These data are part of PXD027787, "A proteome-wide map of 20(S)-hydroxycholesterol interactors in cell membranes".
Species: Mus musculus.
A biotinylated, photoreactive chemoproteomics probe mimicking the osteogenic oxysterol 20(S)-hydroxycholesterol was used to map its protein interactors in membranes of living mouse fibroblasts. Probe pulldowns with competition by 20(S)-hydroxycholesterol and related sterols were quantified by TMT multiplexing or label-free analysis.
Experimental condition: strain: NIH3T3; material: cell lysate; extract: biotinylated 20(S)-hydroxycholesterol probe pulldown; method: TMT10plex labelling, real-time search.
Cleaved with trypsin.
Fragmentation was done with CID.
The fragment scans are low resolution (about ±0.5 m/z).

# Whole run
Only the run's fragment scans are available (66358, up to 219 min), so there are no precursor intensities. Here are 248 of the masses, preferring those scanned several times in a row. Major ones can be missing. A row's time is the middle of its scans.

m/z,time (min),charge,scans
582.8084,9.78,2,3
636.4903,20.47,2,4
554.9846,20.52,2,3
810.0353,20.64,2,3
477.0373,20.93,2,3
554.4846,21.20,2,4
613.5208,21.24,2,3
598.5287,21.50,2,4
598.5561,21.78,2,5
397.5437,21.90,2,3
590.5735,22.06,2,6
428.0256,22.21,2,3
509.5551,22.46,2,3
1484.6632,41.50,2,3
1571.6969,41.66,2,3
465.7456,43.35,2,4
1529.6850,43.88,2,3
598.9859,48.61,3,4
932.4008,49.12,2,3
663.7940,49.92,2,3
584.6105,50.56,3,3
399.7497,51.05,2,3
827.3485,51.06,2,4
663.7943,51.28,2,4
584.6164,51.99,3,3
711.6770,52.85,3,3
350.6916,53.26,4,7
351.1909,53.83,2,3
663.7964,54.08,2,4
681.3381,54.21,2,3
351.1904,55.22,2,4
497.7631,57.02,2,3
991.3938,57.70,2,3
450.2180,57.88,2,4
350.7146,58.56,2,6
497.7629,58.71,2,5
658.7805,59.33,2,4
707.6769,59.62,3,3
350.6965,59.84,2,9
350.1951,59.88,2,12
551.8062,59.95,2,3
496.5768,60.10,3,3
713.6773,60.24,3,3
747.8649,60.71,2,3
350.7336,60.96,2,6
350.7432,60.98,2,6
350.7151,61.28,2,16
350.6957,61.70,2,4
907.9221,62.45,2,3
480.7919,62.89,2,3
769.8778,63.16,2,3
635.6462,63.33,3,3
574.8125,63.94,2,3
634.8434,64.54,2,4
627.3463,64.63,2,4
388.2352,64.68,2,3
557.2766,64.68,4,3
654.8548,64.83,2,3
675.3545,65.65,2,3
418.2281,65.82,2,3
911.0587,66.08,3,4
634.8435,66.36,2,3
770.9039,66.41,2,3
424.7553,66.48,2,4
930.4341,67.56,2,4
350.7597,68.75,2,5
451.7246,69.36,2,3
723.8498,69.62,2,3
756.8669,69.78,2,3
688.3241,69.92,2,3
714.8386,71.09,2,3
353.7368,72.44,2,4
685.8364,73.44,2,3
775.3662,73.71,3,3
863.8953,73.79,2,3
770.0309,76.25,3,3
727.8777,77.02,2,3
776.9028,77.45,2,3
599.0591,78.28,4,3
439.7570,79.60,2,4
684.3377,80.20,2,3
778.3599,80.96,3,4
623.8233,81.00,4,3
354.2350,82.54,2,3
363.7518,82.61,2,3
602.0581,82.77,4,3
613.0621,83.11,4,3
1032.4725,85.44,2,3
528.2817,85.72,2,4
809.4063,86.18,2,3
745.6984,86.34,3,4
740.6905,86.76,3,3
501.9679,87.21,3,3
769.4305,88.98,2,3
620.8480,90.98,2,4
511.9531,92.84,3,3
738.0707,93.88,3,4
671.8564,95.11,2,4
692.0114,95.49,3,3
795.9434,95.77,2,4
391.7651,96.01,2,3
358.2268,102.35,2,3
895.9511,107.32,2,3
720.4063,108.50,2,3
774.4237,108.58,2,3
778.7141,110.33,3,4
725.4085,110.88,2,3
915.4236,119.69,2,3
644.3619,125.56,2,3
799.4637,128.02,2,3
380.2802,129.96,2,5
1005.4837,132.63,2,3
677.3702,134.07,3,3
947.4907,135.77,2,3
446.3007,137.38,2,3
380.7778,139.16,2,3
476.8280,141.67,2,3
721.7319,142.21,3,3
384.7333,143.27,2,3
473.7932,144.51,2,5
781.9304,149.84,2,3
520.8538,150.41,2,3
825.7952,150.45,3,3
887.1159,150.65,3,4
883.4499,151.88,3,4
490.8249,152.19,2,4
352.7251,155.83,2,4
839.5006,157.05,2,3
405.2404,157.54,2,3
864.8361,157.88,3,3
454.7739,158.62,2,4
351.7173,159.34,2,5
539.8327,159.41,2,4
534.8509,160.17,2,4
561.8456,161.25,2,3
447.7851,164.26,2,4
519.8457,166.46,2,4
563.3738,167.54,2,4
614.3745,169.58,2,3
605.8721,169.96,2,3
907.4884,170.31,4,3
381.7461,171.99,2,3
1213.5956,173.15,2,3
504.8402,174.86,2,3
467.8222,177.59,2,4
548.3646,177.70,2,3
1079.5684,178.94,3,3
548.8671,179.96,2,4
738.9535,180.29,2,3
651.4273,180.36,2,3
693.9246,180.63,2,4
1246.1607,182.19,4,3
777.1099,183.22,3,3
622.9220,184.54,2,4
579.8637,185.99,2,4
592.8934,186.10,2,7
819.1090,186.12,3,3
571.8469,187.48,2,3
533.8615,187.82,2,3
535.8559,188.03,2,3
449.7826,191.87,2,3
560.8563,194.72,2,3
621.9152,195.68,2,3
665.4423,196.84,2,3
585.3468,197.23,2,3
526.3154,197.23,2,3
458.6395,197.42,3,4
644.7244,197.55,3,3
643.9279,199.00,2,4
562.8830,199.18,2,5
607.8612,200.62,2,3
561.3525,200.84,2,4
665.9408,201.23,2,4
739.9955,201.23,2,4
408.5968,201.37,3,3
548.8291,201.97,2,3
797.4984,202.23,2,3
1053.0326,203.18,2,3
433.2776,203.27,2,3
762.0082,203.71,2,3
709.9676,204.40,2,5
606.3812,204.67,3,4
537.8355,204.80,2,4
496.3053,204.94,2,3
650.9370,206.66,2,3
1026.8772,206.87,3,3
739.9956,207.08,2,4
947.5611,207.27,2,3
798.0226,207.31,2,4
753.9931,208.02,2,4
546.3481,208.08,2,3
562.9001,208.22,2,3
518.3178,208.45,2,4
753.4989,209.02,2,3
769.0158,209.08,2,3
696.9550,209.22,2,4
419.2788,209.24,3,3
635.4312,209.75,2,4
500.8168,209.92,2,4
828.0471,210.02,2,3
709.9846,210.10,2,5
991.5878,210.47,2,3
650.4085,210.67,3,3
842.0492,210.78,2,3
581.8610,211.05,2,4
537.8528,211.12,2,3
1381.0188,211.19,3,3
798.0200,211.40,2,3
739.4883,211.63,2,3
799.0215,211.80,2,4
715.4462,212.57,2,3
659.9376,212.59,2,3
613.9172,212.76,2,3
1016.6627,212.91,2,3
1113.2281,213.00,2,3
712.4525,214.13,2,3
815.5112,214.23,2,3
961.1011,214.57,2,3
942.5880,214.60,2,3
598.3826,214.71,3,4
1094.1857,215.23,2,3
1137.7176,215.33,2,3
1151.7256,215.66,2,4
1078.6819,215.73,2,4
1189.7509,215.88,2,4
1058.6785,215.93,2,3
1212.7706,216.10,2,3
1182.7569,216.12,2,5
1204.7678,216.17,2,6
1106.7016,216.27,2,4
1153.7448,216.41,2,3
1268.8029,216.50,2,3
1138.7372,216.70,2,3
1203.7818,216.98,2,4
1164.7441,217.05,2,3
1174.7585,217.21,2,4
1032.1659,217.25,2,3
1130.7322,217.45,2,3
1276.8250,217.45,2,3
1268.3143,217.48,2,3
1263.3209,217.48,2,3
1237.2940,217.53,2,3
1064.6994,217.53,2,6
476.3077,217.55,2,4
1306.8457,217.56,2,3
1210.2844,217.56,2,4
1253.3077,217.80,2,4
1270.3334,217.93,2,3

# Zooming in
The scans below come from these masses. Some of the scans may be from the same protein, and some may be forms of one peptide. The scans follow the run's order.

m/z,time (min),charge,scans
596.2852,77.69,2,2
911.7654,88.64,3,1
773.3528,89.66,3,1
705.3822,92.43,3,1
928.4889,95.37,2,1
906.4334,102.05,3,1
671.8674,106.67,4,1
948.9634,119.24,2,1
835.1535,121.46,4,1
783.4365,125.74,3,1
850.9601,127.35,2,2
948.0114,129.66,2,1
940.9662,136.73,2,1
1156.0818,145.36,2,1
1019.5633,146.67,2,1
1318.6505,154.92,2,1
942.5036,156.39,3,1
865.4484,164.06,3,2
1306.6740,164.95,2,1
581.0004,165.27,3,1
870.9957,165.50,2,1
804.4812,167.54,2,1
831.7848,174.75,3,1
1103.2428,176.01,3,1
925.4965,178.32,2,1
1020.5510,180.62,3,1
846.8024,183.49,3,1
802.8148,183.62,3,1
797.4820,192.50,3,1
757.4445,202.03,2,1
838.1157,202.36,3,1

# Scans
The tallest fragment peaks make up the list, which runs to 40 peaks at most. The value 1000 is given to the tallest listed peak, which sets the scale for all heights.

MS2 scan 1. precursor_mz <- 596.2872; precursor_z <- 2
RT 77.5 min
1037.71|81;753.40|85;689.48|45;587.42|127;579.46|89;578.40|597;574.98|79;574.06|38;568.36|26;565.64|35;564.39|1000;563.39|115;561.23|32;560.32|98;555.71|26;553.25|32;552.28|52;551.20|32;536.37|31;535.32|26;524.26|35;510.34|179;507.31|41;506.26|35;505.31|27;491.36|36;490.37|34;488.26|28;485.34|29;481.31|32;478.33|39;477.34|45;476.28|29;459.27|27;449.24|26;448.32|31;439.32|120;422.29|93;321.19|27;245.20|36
Peptide call: [TMT6plex]-NFM[Oxidation]DTYR (90%)
From: Sterol O-acyltransferase 1 (Soat1, Q61263)
Fragment assignments:
y(2)-NH3: 321.19
y(3)-NH3: 422.29
y(3): 439.32
b(2): 491.36
y(4)-H2O: 536.37
p-H2O^2+: 587.42
b(4): 753.40

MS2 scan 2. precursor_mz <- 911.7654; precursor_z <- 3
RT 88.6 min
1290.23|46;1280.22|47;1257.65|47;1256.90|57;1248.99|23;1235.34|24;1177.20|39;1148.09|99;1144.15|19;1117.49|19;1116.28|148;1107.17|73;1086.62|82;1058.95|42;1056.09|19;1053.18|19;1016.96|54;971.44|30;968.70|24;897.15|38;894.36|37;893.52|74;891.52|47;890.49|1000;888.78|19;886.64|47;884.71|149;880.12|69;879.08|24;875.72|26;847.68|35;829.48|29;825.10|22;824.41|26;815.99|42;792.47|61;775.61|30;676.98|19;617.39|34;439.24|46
Peptide call: [TMT6plex]-SGENPEQDEAQK[TMT6plex]NFM[Oxidation]DTYR (90%)
From: Sterol O-acyltransferase 1 (Soat1, Q61263)
Fragment assignments:
y(3): 439.24
b(4): 617.39
y(11)^2+: 824.41
b(12)^2+: 886.64
b(7): 971.44
b(14)^2+: 1016.96
y(15)^2+: 1058.95
b(8): 1086.62
y(16)^2+: 1116.28
b(16)^2+: 1148.09
b(18)^2+: 1280.22

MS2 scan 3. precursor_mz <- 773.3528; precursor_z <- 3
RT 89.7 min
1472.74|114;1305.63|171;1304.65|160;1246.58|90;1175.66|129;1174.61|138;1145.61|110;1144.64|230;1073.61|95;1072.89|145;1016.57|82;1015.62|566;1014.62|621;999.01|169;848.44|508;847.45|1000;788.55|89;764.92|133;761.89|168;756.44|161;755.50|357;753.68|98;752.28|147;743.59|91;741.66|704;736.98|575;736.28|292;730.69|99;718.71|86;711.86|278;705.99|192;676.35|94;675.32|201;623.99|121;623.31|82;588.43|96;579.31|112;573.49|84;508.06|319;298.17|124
Peptide call: [TMT6plex]-QNC[Carbamidomethyl]SQPEAC[Carbamidomethyl]PEISHFER (99%)
From: Interleukin-6 receptor subunit beta (Il6st, Q00560)
Fragment assignments:
y(8)^2+: 508.06
y(4): 588.43
y(10)^2+: 623.31
y(5): 675.32
y(5) isotope: 676.35
y(12)^2+: 736.28
y(6): 788.55
b(5): 847.45
b(5) isotope: 848.44
b(15)-H2O^2+: 999.01
y(8): 1014.62
b(16)^2+: 1072.89
b(7): 1073.61
b(8): 1144.64
b(8) isotope: 1145.61
y(9): 1174.61
y(9) isotope: 1175.66
b(9): 1304.65

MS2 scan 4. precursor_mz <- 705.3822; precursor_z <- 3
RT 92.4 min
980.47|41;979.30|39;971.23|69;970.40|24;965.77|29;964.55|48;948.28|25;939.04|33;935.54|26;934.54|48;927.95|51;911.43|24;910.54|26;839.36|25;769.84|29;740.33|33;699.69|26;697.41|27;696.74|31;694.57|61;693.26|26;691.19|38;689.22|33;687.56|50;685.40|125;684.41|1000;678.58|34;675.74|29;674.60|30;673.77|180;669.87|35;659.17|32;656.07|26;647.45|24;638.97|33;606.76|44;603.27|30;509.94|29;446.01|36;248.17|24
Peptide call: [TMT6plex]-K[TMT6plex]M[Oxidation]GVQSVAVYSEADR (90%)
From: Methylcrotonoyl-CoA carboxylase subunit alpha, mitochondrial (Mccc1, Q99MR8)
Fragment assignments:
y(6): 740.33
y(7): 839.36
y(8): 910.54

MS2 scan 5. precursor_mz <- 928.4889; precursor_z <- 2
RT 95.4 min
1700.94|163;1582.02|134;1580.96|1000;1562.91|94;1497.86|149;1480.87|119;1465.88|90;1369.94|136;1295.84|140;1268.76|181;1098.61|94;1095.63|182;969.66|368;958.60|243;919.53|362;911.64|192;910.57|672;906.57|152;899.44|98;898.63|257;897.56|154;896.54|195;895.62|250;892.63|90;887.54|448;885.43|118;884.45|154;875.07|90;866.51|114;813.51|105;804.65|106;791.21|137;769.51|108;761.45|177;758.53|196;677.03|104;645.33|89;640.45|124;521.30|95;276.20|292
Peptide call: [TMT6plex]-EQTGLEAHSLGLDTR (99%)
From: Lanosterol synthase (Lss, Q8BLN5)
Fragment assignments:
y(2): 276.20
b(4): 645.33
b(5): 758.53
y(7): 761.45
b(13)^2+: 791.21
b(6): 887.54
y(8): 898.63
y(8) isotope: 899.44
p-H2O^2+: 919.53
b(7): 958.60
y(9): 969.66
b(8): 1095.63
y(10): 1098.61
y(12): 1268.76
b(10): 1295.84
y(13): 1369.94
b(12): 1465.88
y(14)-NH3: 1480.87
y(14): 1497.86
b(13)-H2O: 1562.91
b(13): 1580.96
b(13) isotope: 1582.02

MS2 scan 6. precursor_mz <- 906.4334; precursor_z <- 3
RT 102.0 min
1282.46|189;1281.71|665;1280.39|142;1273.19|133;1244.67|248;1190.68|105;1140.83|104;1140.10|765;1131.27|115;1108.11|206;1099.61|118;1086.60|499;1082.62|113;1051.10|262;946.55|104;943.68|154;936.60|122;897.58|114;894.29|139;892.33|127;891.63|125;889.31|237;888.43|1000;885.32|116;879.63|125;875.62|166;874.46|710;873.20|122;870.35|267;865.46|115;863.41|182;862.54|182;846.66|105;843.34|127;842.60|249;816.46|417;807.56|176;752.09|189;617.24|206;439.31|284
Against scan 2, the neutral mass is about 16.00 Da lighter. The peaks in common include scan 2's b(4), b(8) and y(3). Shifted by that mass, divided by the ion's charge: scan 2's b(16)^2+ to 1140.10, y(11)^2+ to 816.46, y(15)^2+ to 1051.10, y(16)^2+ to 1108.11.
Peptide call: [TMT6plex]-SGENPEQDEAQK[TMT6plex]NFMDTYR (99%)
From: Sterol O-acyltransferase 1 (Soat1, Q61263)
Fragment assignments:
y(3): 439.31
b(4): 617.24
y(10)^2+: 752.09
y(11)^2+: 816.46
b(6): 843.34
b(13)^2+: 943.68
y(7): 946.55
y(15)^2+: 1051.10
b(15)^2+: 1082.62
b(8): 1086.60
y(16)^2+: 1108.11
b(16)-H2O^2+: 1131.27
b(16)^2+: 1140.10
b(17)^2+: 1190.68

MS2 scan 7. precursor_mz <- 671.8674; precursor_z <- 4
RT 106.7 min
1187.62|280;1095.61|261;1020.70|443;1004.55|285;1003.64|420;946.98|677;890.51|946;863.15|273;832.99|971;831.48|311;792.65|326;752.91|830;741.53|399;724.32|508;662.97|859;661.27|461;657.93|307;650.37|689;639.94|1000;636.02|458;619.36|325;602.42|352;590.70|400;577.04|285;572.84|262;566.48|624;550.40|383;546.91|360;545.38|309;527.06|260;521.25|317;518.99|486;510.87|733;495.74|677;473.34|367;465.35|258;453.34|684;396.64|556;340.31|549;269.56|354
Peptide call: [TMT6plex]-QAHILLDC[Carbamidomethyl]GEDNVC[Carbamidomethyl]K[TMT6plex]PK[TMT6plex] (99%)
From: Integrin alpha-V (Itgav, P43406)
Fragment assignments:
b(4)^2+: 340.31
b(6)^2+: 453.34
y(2): 473.34
b(7)^2+: 510.87
b(3): 566.48
b(8)^2+: 590.70
b(9)^2+: 619.36
y(8)^2+: 724.32
b(11)^2+: 741.53
y(9)^2+ or y(15)^3+: 752.91
b(5): 792.65
y(10)^2+: 832.99
y(11)^2+: 890.51
y(12)^2+: 946.98
y(13)^2+: 1003.64
b(7): 1020.70

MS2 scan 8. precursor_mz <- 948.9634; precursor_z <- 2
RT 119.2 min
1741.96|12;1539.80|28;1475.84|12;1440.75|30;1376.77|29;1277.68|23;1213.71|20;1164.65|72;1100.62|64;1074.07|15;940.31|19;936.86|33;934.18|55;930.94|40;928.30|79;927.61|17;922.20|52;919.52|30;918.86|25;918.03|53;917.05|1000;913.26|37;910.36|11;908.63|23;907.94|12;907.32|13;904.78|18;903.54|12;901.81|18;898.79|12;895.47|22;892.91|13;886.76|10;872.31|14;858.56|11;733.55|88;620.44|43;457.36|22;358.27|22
Peptide call: [TMT6plex]-QVYLPM[Oxidation]SYC[Carbamidomethyl]YATR (90%)
From: Lanosterol synthase (Lss, Q8BLN5)
Fragment assignments:
b(1): 358.27
b(2): 457.36
b(3): 620.44
b(4): 733.55
y(9): 1164.65
y(10): 1277.68
y(11): 1440.75
y(12): 1539.80

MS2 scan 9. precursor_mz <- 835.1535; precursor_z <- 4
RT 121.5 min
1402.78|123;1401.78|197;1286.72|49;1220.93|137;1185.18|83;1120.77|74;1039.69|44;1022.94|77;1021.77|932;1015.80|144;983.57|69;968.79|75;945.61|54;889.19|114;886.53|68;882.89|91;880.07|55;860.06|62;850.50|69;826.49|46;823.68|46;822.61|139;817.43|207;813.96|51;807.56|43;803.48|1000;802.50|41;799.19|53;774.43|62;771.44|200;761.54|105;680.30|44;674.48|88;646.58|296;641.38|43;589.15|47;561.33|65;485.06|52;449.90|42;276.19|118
Peptide call: [TMT6plex]-WTYYQAEDDPGREQTGLEAHSLGLDTR (99%)
From: Lanosterol synthase (Lss, Q8BLN5)
Fragment assignments:
y(2): 276.19
y(8)^2+: 449.90
y(5): 561.33
y(18)^3+: 646.58
y(6): 674.48
b(3): 680.30
y(7): 761.54
y(15)^2+: 813.96
b(20)^3+: 860.06
y(16)-H2O^2+ or b(21)-H2O^3+: 882.89
b(21)^3+: 889.19
b(25)^3+: 1021.77
b(17)^2+: 1120.77
b(18)^2+: 1185.18
b(19)^2+: 1220.93
b(8): 1286.72
b(9): 1401.78
b(9) isotope: 1402.78

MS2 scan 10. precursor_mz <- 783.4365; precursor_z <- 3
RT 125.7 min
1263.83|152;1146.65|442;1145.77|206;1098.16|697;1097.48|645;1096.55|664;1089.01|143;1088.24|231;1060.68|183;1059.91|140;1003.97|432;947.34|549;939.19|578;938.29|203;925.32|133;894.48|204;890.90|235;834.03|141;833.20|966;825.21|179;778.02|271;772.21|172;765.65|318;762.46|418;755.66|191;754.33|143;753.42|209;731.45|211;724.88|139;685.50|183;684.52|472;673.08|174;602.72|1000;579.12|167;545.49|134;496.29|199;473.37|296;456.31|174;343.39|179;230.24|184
Relative to scan 7, this peptide measures about 336.15 Da lighter. The peaks in common include scan 7's y(2), y(10)^2+, y(11)^2+, y(12)^2+ and y(13)^2+. Shifted by that mass: scan 7's b(7) to 684.52 (b(4) here).
Peptide call: [TMT6plex]-ILLDC[Carbamidomethyl]GEDNVC[Carbamidomethyl]K[TMT6plex]PK[TMT6plex] (99%)
From: Integrin alpha-V (Itgav, P43406)
Fragment assignments:
b(1): 343.39
b(2) or y(2)-NH3: 456.31
y(2): 473.37
y(5)^2+: 545.49
y(6)^2+: 602.72
b(4): 684.52
b(4) isotope: 685.50
y(8)^2+: 724.88
y(10)^2+: 833.20
y(11)^2+: 890.90
y(12)^2+: 947.34
y(13)^2+: 1003.97
b(8): 1145.77

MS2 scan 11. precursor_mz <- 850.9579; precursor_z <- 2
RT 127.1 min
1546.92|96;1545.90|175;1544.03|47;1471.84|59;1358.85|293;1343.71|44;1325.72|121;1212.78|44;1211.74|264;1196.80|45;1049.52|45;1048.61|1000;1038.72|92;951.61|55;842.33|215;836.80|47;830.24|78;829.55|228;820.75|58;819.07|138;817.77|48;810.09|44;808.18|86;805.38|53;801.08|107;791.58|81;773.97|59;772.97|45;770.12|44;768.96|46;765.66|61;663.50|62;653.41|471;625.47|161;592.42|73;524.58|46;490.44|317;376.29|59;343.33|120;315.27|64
Peptide call: [TMT6plex]-LFYPC[Carbamidomethyl]QASEK[TMT6plex] (99%)
From: Platelet-activating factor acetylhydrolase 2, cytoplasmic (Pafah2, Q8VDG7)
Fragment assignments:
a(1): 315.27
b(1): 343.33
y(1): 376.29
b(2): 490.44
y(3): 592.42
a(3): 625.47
b(3): 653.41
y(4): 663.50
y(5): 791.58
p-H2O^2+: 842.33
y(6): 951.61
b(6): 1038.72
y(7): 1048.61
y(7) isotope: 1049.52
b(8): 1196.80
y(8): 1211.74
y(8) isotope: 1212.78
b(9): 1325.72
y(9): 1358.85

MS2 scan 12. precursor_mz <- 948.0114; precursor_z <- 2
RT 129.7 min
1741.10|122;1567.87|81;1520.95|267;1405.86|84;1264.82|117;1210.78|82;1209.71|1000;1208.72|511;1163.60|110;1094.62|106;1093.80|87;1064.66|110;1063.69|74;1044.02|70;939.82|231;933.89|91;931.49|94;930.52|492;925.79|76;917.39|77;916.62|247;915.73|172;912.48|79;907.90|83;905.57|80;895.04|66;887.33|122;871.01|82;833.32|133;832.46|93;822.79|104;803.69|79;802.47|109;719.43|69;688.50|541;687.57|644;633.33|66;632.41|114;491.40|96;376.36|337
Peptide call: [TMT6plex]-VSSESINFDPVDK[TMT6plex] (99%)
From: Interleukin-6 receptor subunit beta (Il6st, Q00560)
Fragment assignments:
y(1): 376.36
y(2): 491.40
b(4): 632.41
y(4): 687.57
b(5): 719.43
y(5): 802.47
b(6): 832.46
y(7): 1063.69
b(8): 1093.80
b(9): 1208.72

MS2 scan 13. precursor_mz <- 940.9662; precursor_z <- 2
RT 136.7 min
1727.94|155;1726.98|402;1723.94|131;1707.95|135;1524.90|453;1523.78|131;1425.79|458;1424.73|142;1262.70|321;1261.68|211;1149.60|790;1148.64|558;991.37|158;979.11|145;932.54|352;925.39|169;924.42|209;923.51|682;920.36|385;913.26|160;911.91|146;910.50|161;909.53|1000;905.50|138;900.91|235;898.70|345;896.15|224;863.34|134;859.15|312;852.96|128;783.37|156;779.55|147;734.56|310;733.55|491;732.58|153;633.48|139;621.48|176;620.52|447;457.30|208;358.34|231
Against scan 8, this peptide measures about 15.99 Da lighter. Recurring here: that scan's b(1), b(2), b(3) and b(4). Moved by the same mass: scan 8's y(9) to 1148.64, y(10) to 1261.68, y(11) to 1424.73, y(12) to 1523.78.
Peptide call: [TMT6plex]-QVYLPMSYC[Carbamidomethyl]YATR (90%)
From: Lanosterol synthase (Lss, Q8BLN5)
Fragment assignments:
b(1): 358.34
b(2): 457.30
b(3): 620.52
b(3) isotope: 621.48
b(4): 733.55
y(7): 920.36
y(9): 1148.64
y(10): 1261.68
y(11): 1424.73
y(12): 1523.78

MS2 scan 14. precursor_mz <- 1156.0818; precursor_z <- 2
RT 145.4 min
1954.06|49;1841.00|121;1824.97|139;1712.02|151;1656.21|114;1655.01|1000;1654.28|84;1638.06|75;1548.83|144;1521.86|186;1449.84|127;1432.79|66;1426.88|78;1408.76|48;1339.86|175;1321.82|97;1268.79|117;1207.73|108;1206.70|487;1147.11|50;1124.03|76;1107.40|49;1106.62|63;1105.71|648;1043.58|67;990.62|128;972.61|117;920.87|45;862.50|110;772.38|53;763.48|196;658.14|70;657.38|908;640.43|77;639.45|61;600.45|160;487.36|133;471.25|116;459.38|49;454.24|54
Peptide call: [TMT6plex]-QELYVQDYASIDWPAQR (99%)
From: Lanosterol synthase (Lss, Q8BLN5)
Fragment assignments:
y(4)-NH3: 454.24
a(2): 459.38
y(4): 471.25
b(2): 487.36
b(3): 600.45
y(5)-H2O: 639.45
y(5)-NH3: 640.43
y(5): 657.38
b(4): 763.48
y(6): 772.38
b(5): 862.50
y(8) or b(6)-H2O: 972.61
b(6): 990.62
y(9): 1043.58
b(7): 1105.71
b(7) isotope: 1106.62
p-H2O^2+: 1147.11
y(10): 1206.70
y(10) isotope: 1207.73
b(8): 1268.79
y(11) or b(9)-H2O: 1321.82
b(9): 1339.86
b(10)-H2O: 1408.76
b(10): 1426.88
y(12)-NH3: 1432.79
y(12): 1449.84
b(11)-H2O: 1521.86
y(13): 1548.83
b(12)-NH3: 1638.06
b(12): 1655.01
b(12) isotope: 1656.21
y(14): 1712.02
y(15): 1824.97
b(13): 1841.00
y(16): 1954.06

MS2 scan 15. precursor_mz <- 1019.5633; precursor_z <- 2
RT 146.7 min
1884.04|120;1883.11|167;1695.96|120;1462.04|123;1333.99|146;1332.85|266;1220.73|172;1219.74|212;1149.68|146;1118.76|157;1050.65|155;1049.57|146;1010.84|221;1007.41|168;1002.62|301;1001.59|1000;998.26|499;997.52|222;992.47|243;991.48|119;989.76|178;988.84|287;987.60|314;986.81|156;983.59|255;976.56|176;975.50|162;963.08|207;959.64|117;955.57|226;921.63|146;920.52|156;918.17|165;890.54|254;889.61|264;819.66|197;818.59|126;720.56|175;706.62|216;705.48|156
Peptide call: [TMT6plex]-IAYQ[Deamidated]LAVEAESEQK[TMT6plex] (55%); else [TMT6plex]-IAYQLAVEAESEQK[TMT6plex] via the M+1 peak (15%); else something else (30%)
A deamidated peptide is hard to tell from a heavier isotope of the unmodified one.
From: Coatomer subunit beta' (Copb2, O55029), if the peptide is right
Fragment assignments (top candidate):
b(4): 706.62
y(4): 720.56
b(5): 819.66
y(6): 920.52
b(7): 989.76
p-H2O^2+: 1010.84
y(7): 1049.57
b(8): 1118.76
y(9): 1219.74
y(9) isotope: 1220.73
y(10): 1332.85
y(10) isotope: 1333.99
y(13): 1695.96

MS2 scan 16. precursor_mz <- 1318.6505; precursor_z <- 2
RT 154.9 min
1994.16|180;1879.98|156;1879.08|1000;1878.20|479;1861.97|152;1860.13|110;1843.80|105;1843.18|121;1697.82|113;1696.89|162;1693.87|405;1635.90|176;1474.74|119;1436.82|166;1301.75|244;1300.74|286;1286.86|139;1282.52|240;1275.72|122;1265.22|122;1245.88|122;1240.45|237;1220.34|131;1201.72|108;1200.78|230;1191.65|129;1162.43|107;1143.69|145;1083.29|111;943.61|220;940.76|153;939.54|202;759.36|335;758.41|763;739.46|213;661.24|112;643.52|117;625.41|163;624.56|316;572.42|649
Peptide call: [TMT6plex]-NIDADGQGFC[Carbamidomethyl]QGGFSIDFTK[TMT6plex] via the M+1 peak (98%)
From: Integrin alpha-V (Itgav, P43406)
Fragment assignments:
b(3): 572.42
y(3): 624.56
b(4): 643.52
y(4): 739.46
b(5): 758.41
b(5) isotope: 759.36
y(6): 939.54
b(7): 943.61
y(8): 1143.69
y(9): 1200.78
y(9) isotope: 1201.72
b(12)-H2O: 1474.74
y(12): 1635.90
b(14): 1696.89
b(14) isotope: 1697.82
y(15)-H2O: 1860.13
y(15): 1878.20
b(16)-H2O: 1879.08
b(17)-H2O: 1994.16

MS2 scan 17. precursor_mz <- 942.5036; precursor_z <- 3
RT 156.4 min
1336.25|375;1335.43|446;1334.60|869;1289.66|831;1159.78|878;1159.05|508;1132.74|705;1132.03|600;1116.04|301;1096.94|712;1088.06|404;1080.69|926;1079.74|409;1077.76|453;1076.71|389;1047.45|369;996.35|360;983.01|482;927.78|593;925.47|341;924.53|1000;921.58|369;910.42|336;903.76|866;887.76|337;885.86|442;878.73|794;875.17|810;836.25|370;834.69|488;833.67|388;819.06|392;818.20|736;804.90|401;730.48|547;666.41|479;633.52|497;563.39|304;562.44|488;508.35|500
Peptide call: [TMT6plex]-GRYDSAPATDGSGTALGWTVAWK[TMT6plex] (50%); else something else (50%)
From: Streptavidin (P22629, Streptomyces avidinii), a common contaminant, if the peptide is right
Fragment assignments:
y(2): 562.44
y(3): 633.52
y(5): 833.67
b(8) or b(19)^2+: 1047.45
y(7): 1076.71
b(20)^2+: 1096.94
b(21)^2+: 1132.74

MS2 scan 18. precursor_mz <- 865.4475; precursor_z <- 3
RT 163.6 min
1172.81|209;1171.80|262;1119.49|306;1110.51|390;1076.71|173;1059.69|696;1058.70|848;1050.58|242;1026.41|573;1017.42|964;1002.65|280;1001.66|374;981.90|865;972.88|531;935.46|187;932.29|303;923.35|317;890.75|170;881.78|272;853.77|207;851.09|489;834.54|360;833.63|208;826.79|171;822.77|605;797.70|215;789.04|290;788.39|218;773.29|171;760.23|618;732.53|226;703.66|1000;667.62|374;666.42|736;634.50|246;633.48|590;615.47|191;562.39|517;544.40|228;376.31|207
Peptide call: no reliable match

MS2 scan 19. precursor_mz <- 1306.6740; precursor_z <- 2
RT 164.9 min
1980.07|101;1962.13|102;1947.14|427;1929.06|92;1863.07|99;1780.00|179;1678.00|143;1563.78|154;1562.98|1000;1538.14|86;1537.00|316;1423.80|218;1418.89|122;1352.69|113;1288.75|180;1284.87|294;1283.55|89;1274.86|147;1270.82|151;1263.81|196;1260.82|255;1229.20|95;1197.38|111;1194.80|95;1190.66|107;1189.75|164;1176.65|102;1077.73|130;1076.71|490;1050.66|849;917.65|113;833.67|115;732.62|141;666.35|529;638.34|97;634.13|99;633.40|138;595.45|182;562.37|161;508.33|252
Peptide call: [TMT6plex]-YDSAPATDGSGTALGWTVAWK[TMT6plex] (99%)
From: Streptavidin (P22629, Streptomyces avidinii), a common contaminant
Fragment assignments:
b(2): 508.33
y(2): 562.37
b(3): 595.45
y(3): 633.40
b(4): 666.35
y(4): 732.62
y(5): 833.67
b(7)-H2O: 917.65
b(8): 1050.66
y(7): 1076.71
y(7) isotope: 1077.73
b(10)-H2O: 1176.65
y(8): 1189.75
y(8) isotope: 1190.66
b(10): 1194.80
y(9): 1260.82
b(12): 1352.69
y(11): 1418.89
b(13): 1423.80
b(14): 1537.00
b(14) isotope: 1538.14
y(13): 1562.98
y(14): 1678.00
b(16): 1780.00
b(17)-H2O: 1863.07
y(17)-H2O: 1929.06
y(17): 1947.14
b(18)-H2O: 1962.13
b(18): 1980.07

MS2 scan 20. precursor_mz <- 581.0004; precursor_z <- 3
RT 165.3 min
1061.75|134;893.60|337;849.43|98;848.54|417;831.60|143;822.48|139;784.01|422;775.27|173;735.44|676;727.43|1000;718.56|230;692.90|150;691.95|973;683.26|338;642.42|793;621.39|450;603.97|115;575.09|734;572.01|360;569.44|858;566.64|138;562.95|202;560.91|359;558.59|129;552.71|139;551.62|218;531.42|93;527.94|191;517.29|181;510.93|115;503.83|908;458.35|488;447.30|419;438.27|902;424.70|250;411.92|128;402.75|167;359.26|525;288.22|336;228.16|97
Peptide call: [TMT6plex]-STVFGTALNYVALR (99%)
From: Lanosterol synthase (Lss, Q8BLN5)
Fragment assignments:
y(2): 288.22
y(3): 359.26
b(6)^2+: 411.92
y(7)^2+: 424.70
b(7)-H2O^2+: 438.27
b(7)^2+: 447.30
y(4): 458.35
b(8)^2+: 503.83
y(9)^2+: 510.93
b(3): 517.29
b(9)^2+: 560.91
p-H2O^3+: 575.09
y(11)-H2O^2+: 603.97
y(5): 621.39
b(10)^2+: 642.42
b(11)^2+: 691.95
b(12)-H2O^2+: 718.56
b(12)^2+: 727.43
y(6): 735.44
b(13)^2+: 784.01
b(6): 822.48
y(7): 848.54
y(7) isotope: 849.43
b(7): 893.60

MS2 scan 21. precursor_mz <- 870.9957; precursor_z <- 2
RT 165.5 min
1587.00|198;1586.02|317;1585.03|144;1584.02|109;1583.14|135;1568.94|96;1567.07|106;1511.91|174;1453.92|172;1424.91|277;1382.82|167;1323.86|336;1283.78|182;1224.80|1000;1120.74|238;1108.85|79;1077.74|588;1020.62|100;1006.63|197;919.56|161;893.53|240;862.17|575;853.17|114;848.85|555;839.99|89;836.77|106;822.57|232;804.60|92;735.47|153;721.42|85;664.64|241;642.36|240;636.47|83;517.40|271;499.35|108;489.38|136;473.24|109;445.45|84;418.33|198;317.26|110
The same neutral mass as scan 20, in a different charge state and at about the same time. The peaks in common include that scan's b(3), b(6), b(7), y(6) and y(7).
Peptide call: [TMT6plex]-STVFGTALNYVALR (99%)
From: Lanosterol synthase (Lss, Q8BLN5)
Fragment assignments:
b(1): 317.26
b(2): 418.33
a(3): 489.38
b(3)-H2O: 499.35
b(3): 517.40
a(4): 636.47
b(4): 664.64
b(5): 721.42
y(6): 735.47
b(6)-H2O: 804.60
b(6): 822.57
y(7): 848.85
p-H2O^2+: 862.17
b(7): 893.53
y(8): 919.56
b(8): 1006.63
y(9): 1020.62
y(10): 1077.74
b(9): 1120.74
y(11): 1224.80
b(10): 1283.78
y(12): 1323.86
b(11): 1382.82
y(13): 1424.91
b(12): 1453.92
b(13): 1567.07

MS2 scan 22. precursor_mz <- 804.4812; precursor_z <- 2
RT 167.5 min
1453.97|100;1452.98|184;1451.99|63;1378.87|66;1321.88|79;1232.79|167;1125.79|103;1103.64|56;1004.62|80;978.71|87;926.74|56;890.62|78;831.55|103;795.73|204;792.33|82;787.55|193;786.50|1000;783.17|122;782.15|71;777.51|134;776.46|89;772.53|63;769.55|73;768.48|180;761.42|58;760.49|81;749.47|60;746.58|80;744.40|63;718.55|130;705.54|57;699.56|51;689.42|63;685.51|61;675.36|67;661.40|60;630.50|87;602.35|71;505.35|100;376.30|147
Peptide call: [TMT6plex]-GPVFFINVEK[TMT6plex] (99%)
From: Platelet-activating factor acetylhydrolase 2, cytoplasmic (Pafah2, Q8VDG7)
Fragment assignments:
y(1): 376.30
y(2): 505.35
a(4): 602.35
b(4): 630.50
y(9)^2+: 661.40
y(4): 718.55
a(5): 749.47
b(5)-NH3: 760.49
b(5): 777.51
p-H2O^2+: 795.73
y(5): 831.55
b(6): 890.62
y(6): 978.71
b(7): 1004.62
b(8): 1103.64
y(7): 1125.79
b(9): 1232.79
y(9): 1321.88

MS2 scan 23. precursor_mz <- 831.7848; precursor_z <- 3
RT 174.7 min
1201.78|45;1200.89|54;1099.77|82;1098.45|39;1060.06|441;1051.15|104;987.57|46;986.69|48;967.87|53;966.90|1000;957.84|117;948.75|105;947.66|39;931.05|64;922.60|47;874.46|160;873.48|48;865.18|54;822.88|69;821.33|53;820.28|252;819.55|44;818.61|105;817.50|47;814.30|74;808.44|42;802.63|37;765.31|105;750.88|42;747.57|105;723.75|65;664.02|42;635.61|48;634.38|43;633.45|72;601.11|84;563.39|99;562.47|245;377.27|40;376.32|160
Peptide call: [TMT6plex]-IN[Deamidated]TQWLLTSGTTEANAWK[TMT6plex] (75%); else [TMT6plex]-INTQ[Deamidated]WLLTSGTTEANAWK[TMT6plex] (25%)
Localization is not certain.
From: Streptavidin (P22629, Streptomyces avidinii), a common contaminant
Fragment assignments (top candidate):
y(1): 376.32
y(1) isotope: 377.27
y(2): 562.47
y(2) isotope: 563.39
b(8)^2+: 601.11
y(3): 633.45
b(9)-H2O^2+: 635.61
b(10)-H2O^2+: 664.02
b(11)^2+: 723.75
y(4): 747.57
b(12)-H2O^2+: 765.31
y(5): 818.61
y(5) isotope: 819.55
b(14)-H2O^2+: 865.18
b(5): 873.48
b(14)^2+: 874.46
b(15)^2+: 931.05
y(6): 947.66
b(16)-H2O^2+: 957.84
b(16)^2+: 966.90
b(6): 986.69
b(7): 1099.77
b(8): 1200.89
b(8) isotope: 1201.78

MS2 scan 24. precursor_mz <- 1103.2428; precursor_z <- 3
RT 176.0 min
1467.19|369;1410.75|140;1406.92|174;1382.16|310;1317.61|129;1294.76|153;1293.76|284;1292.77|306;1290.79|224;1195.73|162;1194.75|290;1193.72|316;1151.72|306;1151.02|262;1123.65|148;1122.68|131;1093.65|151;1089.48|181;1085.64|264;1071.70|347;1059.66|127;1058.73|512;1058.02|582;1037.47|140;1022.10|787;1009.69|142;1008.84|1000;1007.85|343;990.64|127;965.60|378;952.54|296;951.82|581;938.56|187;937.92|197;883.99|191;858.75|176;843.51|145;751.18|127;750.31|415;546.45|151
Peptide call: [TMT6plex]-K[TMT6plex]GGFSFSTLDC[Carbamidomethyl]GWIVADC[Carbamidomethyl]TAEGLK[TMT6plex] via the M+1 peak (90%)
From: Lanosterol synthase (Lss, Q8BLN5)
Fragment assignments:
y(3): 546.45
b(10)^2+: 750.31
b(12)^2+: 858.75
b(13)^2+: 951.82
y(7)-NH3: 990.64
y(7) or b(14)^2+: 1007.85
b(15)^2+: 1058.02
y(8): 1122.68
b(17)^2+: 1151.02
b(7)-H2O: 1151.72
y(9): 1193.72
y(9) isotope: 1194.75
y(10): 1292.77
y(10) isotope: 1293.76

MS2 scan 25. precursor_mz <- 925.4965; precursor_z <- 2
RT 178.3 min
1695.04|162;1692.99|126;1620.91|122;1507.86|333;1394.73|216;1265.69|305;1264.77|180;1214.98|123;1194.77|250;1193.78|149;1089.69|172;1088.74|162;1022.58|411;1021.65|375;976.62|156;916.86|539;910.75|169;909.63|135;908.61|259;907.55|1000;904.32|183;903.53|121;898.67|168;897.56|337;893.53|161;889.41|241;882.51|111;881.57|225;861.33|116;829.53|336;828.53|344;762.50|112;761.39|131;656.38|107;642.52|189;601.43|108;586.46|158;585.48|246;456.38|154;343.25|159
Peptide call: [TMT6plex]-LLEAGDFIC[Carbamidomethyl]QALNR via the M+1 peak (90%); else [TMT6plex]-LLEDEFIIDRSDR (5%)
More than one peptide fits the precursor and some of the fragments.
Fragment assignments (top candidate):
b(1): 343.25
b(2) or y(4)-NH3: 456.38
b(3): 585.48
y(5): 601.43
b(4): 656.38
y(6): 761.39
b(6): 828.53
y(8): 1021.65
b(8): 1088.74
y(10): 1193.78
y(11): 1264.77

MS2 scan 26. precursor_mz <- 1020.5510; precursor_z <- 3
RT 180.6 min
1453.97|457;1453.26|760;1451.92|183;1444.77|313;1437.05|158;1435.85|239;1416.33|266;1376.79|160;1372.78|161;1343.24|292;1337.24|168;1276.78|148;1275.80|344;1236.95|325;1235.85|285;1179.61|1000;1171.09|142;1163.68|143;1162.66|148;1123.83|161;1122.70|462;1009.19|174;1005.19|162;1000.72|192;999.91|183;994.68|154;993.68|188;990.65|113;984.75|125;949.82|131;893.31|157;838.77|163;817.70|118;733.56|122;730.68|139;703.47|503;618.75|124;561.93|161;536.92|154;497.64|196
Peptide call: [TMT6plex]-SASLDNGGC[Carbamidomethyl]ALTTFSILEEMK[TMT6plex]K[TMT6plex] (99%)
From: Sterol O-acyltransferase 1 (Soat1, Q61263)
Fragment assignments:
y(4)^2+: 497.64
y(5)^2+: 561.93
b(5): 703.47
b(13)-H2O^2+: 730.68
y(2): 733.56
y(11)^2+: 893.31
y(12)^2+: 949.82
y(4): 993.68
y(5): 1122.70
y(5) isotope: 1123.83
b(10): 1162.66
y(17)^2+: 1179.61
y(6): 1235.85
y(18)^2+: 1236.95
b(11): 1275.80
b(11) isotope: 1276.78
b(12): 1376.79
y(8): 1435.85

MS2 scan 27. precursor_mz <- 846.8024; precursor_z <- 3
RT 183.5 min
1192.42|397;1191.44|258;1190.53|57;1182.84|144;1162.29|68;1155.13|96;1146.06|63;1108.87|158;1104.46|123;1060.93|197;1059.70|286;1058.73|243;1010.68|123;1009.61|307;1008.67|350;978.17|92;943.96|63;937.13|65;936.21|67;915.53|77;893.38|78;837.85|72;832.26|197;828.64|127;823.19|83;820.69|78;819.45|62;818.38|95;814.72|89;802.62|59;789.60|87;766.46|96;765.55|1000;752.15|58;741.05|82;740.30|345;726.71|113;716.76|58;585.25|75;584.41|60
Peptide call: [TMT6plex]-TSFTVQDLK[TMT6plex]PFTEYVFR via the M+2 peak (99%)
From: Interleukin-6 receptor subunit beta (Il6st, Q00560)
Fragment assignments:
y(4): 584.41
b(9)^2+: 740.30
y(6): 814.72
y(13)^2+: 936.21
b(7): 1008.67
y(8) or b(14)^2+: 1058.73

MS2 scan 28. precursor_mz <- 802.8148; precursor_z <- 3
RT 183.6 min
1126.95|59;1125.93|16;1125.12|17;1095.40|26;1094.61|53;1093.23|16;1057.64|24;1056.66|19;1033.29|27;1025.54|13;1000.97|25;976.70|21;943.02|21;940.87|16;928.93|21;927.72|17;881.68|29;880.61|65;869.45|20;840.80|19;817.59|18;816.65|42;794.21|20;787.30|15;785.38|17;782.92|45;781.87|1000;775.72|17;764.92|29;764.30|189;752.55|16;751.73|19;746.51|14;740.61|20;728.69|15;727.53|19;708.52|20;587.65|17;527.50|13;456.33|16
Peptide call: [TMT6plex]-LLAAEAEELK[TMT6plex]PLFM[Oxidation]K[TMT6plex] (99%)
From: Sterol O-acyltransferase 1 (Soat1, Q61263)
Fragment assignments:
b(10)^2+: 764.30
b(12)^2+: 869.45
y(5): 880.61
y(5) isotope: 881.68
b(13)^2+: 943.02

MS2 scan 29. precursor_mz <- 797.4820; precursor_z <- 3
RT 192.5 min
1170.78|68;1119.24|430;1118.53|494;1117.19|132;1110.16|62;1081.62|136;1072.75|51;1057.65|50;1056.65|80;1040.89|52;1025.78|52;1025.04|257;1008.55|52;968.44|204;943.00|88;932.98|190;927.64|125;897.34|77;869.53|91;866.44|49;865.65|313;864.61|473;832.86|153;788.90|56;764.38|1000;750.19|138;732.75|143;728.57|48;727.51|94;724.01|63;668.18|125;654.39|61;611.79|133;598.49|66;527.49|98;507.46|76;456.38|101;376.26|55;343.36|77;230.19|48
Relative to scan 28, this peptide measures about 16.00 Da lighter. Recurring here: that scan's b(10)^2+ and b(13)^2+. Moved by the same mass: that scan's y(5) to 864.61.
Peptide call: [TMT6plex]-LLAAEAEELK[TMT6plex]PLFMK[TMT6plex] (99%)
From: Sterol O-acyltransferase 1 (Soat1, Q61263)
Fragment assignments:
b(1): 343.36
y(1): 376.26
b(2): 456.38
y(2): 507.46
b(3): 527.49
b(4): 598.49
y(6)^2+: 611.79
y(3): 654.39
y(7)^2+: 668.18
b(5): 727.51
b(5) isotope: 728.57
y(8)^2+: 732.75
b(10)^2+: 764.38
y(10)^2+: 832.86
y(5): 864.61
y(5) isotope: 865.65
y(11)^2+: 897.34
b(7): 927.64
y(12)^2+: 932.98
b(13)^2+: 943.00
y(13)^2+: 968.44
y(14)^2+: 1025.04
b(8): 1056.65
b(8) isotope: 1057.65

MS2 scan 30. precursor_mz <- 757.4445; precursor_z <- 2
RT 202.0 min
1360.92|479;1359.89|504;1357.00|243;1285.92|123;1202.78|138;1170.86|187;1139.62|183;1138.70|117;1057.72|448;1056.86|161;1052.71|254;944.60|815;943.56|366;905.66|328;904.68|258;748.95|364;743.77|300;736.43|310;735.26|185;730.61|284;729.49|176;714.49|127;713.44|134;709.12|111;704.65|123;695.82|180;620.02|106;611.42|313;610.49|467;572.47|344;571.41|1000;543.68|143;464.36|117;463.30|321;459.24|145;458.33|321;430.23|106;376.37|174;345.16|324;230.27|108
Peptide call: [TMT6plex]-DLLWFFSK[TMT6plex] (99%)
From: Sterol O-acyltransferase 1 (Soat1, Q61263)
Fragment assignments:
b(1): 345.16
y(1): 376.37
a(2): 430.23
b(2): 458.33
y(2): 463.30
y(2) isotope: 464.36
b(3): 571.41
b(3) isotope: 572.47
y(3): 610.49
a(4): 729.49
b(5): 904.68
y(5): 943.56
b(7): 1138.70

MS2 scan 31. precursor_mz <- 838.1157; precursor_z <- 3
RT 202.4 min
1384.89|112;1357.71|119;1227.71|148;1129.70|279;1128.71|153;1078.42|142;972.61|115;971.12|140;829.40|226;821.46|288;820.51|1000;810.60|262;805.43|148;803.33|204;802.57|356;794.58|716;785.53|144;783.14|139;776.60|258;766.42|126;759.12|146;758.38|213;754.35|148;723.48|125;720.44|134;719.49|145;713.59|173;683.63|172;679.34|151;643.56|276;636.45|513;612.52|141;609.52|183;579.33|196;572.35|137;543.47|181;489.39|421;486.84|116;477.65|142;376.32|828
Peptide call: [TMT6plex]-ETLAQTVLAEVPTQMVSYFR (90%)
From: Copine-1 (Cpne1, Q8C166)
Fragment assignments:
y(4): 572.35
b(10)^2+: 643.56
b(13)-H2O^2+: 783.14
y(6)-NH3: 785.53
y(6): 802.57
y(14)^2+: 820.51
b(7): 972.61
y(9): 1128.71
y(10): 1227.71
b(11): 1384.89

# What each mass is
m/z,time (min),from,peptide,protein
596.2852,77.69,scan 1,[TMT6plex]-NFM[Oxidation]DTYR,Soat1
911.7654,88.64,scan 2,[TMT6plex]-SGENPEQDEAQK[TMT6plex]NFM[Oxidation]DTYR,Soat1
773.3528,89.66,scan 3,[TMT6plex]-QNC[Carbamidomethyl]SQPEAC[Carbamidomethyl]PEISHFER,Il6st
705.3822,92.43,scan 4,[TMT6plex]-K[TMT6plex]M[Oxidation]GVQSVAVYSEADR,Mccc1
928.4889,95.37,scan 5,[TMT6plex]-EQTGLEAHSLGLDTR,Lss
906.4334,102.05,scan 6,[TMT6plex]-SGENPEQDEAQK[TMT6plex]NFMDTYR,Soat1
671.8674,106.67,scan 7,[TMT6plex]-QAHILLDC[Carbamidomethyl]GEDNVC[Carbamidomethyl]K[TMT6plex]PK[TMT6plex],Itgav
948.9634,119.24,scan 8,[TMT6plex]-QVYLPM[Oxidation]SYC[Carbamidomethyl]YATR,Lss
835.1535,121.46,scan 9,[TMT6plex]-WTYYQAEDDPGREQTGLEAHSLGLDTR,Lss
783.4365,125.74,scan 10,[TMT6plex]-ILLDC[Carbamidomethyl]GEDNVC[Carbamidomethyl]K[TMT6plex]PK[TMT6plex],Itgav
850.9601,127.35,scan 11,[TMT6plex]-LFYPC[Carbamidomethyl]QASEK[TMT6plex],Pafah2
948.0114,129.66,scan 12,[TMT6plex]-VSSESINFDPVDK[TMT6plex],Il6st
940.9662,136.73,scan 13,[TMT6plex]-QVYLPMSYC[Carbamidomethyl]YATR,Lss
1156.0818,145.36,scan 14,[TMT6plex]-QELYVQDYASIDWPAQR,Lss
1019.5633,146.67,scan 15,[TMT6plex]-IAYQ[Deamidated]LAVEAESEQK[TMT6plex] (uncertain),"Copb2, if the peptide is right"
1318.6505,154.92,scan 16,[TMT6plex]-NIDADGQGFC[Carbamidomethyl]QGGFSIDFTK[TMT6plex] via the M+1 peak,Itgav
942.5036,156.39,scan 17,[TMT6plex]-GRYDSAPATDGSGTALGWTVAWK[TMT6plex] (uncertain),"Streptavidin (P22629) of Streptomyces avidinii, a contaminant, if the peptide is right"
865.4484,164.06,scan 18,unlabelled,-
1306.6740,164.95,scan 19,[TMT6plex]-YDSAPATDGSGTALGWTVAWK[TMT6plex],"Streptavidin (P22629) of Streptomyces avidinii, a contaminant"
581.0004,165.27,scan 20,[TMT6plex]-STVFGTALNYVALR,Lss
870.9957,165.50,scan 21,[TMT6plex]-STVFGTALNYVALR,Lss
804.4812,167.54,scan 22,[TMT6plex]-GPVFFINVEK[TMT6plex],Pafah2
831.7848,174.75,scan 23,[TMT6plex]-IN[Deamidated]TQWLLTSGTTEANAWK[TMT6plex] (site uncertain),"Streptavidin (P22629) of Streptomyces avidinii, a contaminant"
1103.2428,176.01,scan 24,[TMT6plex]-K[TMT6plex]GGFSFSTLDC[Carbamidomethyl]GWIVADC[Carbamidomethyl]TAEGLK[TMT6plex] via the M+1 peak,Lss
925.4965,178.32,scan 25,[TMT6plex]-LLEAGDFIC[Carbamidomethyl]QALNR via the M+1 peak,-
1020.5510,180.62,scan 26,[TMT6plex]-SASLDNGGC[Carbamidomethyl]ALTTFSILEEMK[TMT6plex]K[TMT6plex],Soat1
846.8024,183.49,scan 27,[TMT6plex]-TSFTVQDLK[TMT6plex]PFTEYVFR via the M+2 peak,Il6st
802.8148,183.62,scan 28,[TMT6plex]-LLAAEAEELK[TMT6plex]PLFM[Oxidation]K[TMT6plex],Soat1
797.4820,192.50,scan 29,[TMT6plex]-LLAAEAEELK[TMT6plex]PLFMK[TMT6plex],Soat1
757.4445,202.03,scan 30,[TMT6plex]-DLLWFFSK[TMT6plex],Soat1
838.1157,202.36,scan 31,[TMT6plex]-ETLAQTVLAEVPTQMVSYFR,Cpne1

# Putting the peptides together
- Scans 1, 2, 6, 26, 28, 29 and 30: 5 peptides of Sterol O-acyltransferase 1 (Soat1, Q61263). These scans cover residues 10-28, 43-57, 74-95 and 425-432 of its 540 residues.
- Scans 3, 12 and 27: 3 peptides of Interleukin-6 receptor subunit beta (Il6st, Q00560). These scans cover residues 205-217, 280-296 and 815-831 of its 917 residues.
- Scans 5, 8, 9, 13, 14, 20, 21 and 24: 6 peptides of Lanosterol synthase (Lss, Q8BLN5). These scans cover residues 36-62, 150-163, 236-248, 262-278 and 440-463 of its 733 residues.
- Scans 7, 10 and 16: 3 peptides of Integrin alpha-V (Itgav, P43406). These scans cover residues 176-195 and 619-635 of its 1044 residues.
- Scans 11 and 22: 2 peptides of Platelet-activating factor acetylhydrolase 2, cytoplasmic (Pafah2, Q8VDG7). These scans cover residues 36-45 and 273-282 of its 390 residues.
- Scans 19 and 23: 2 peptides of Streptavidin (P22629, Streptomyces avidinii), a common contaminant. These scans cover residues 84-104 and 128-145 of its 183 residues. Scan 17 may belong here too.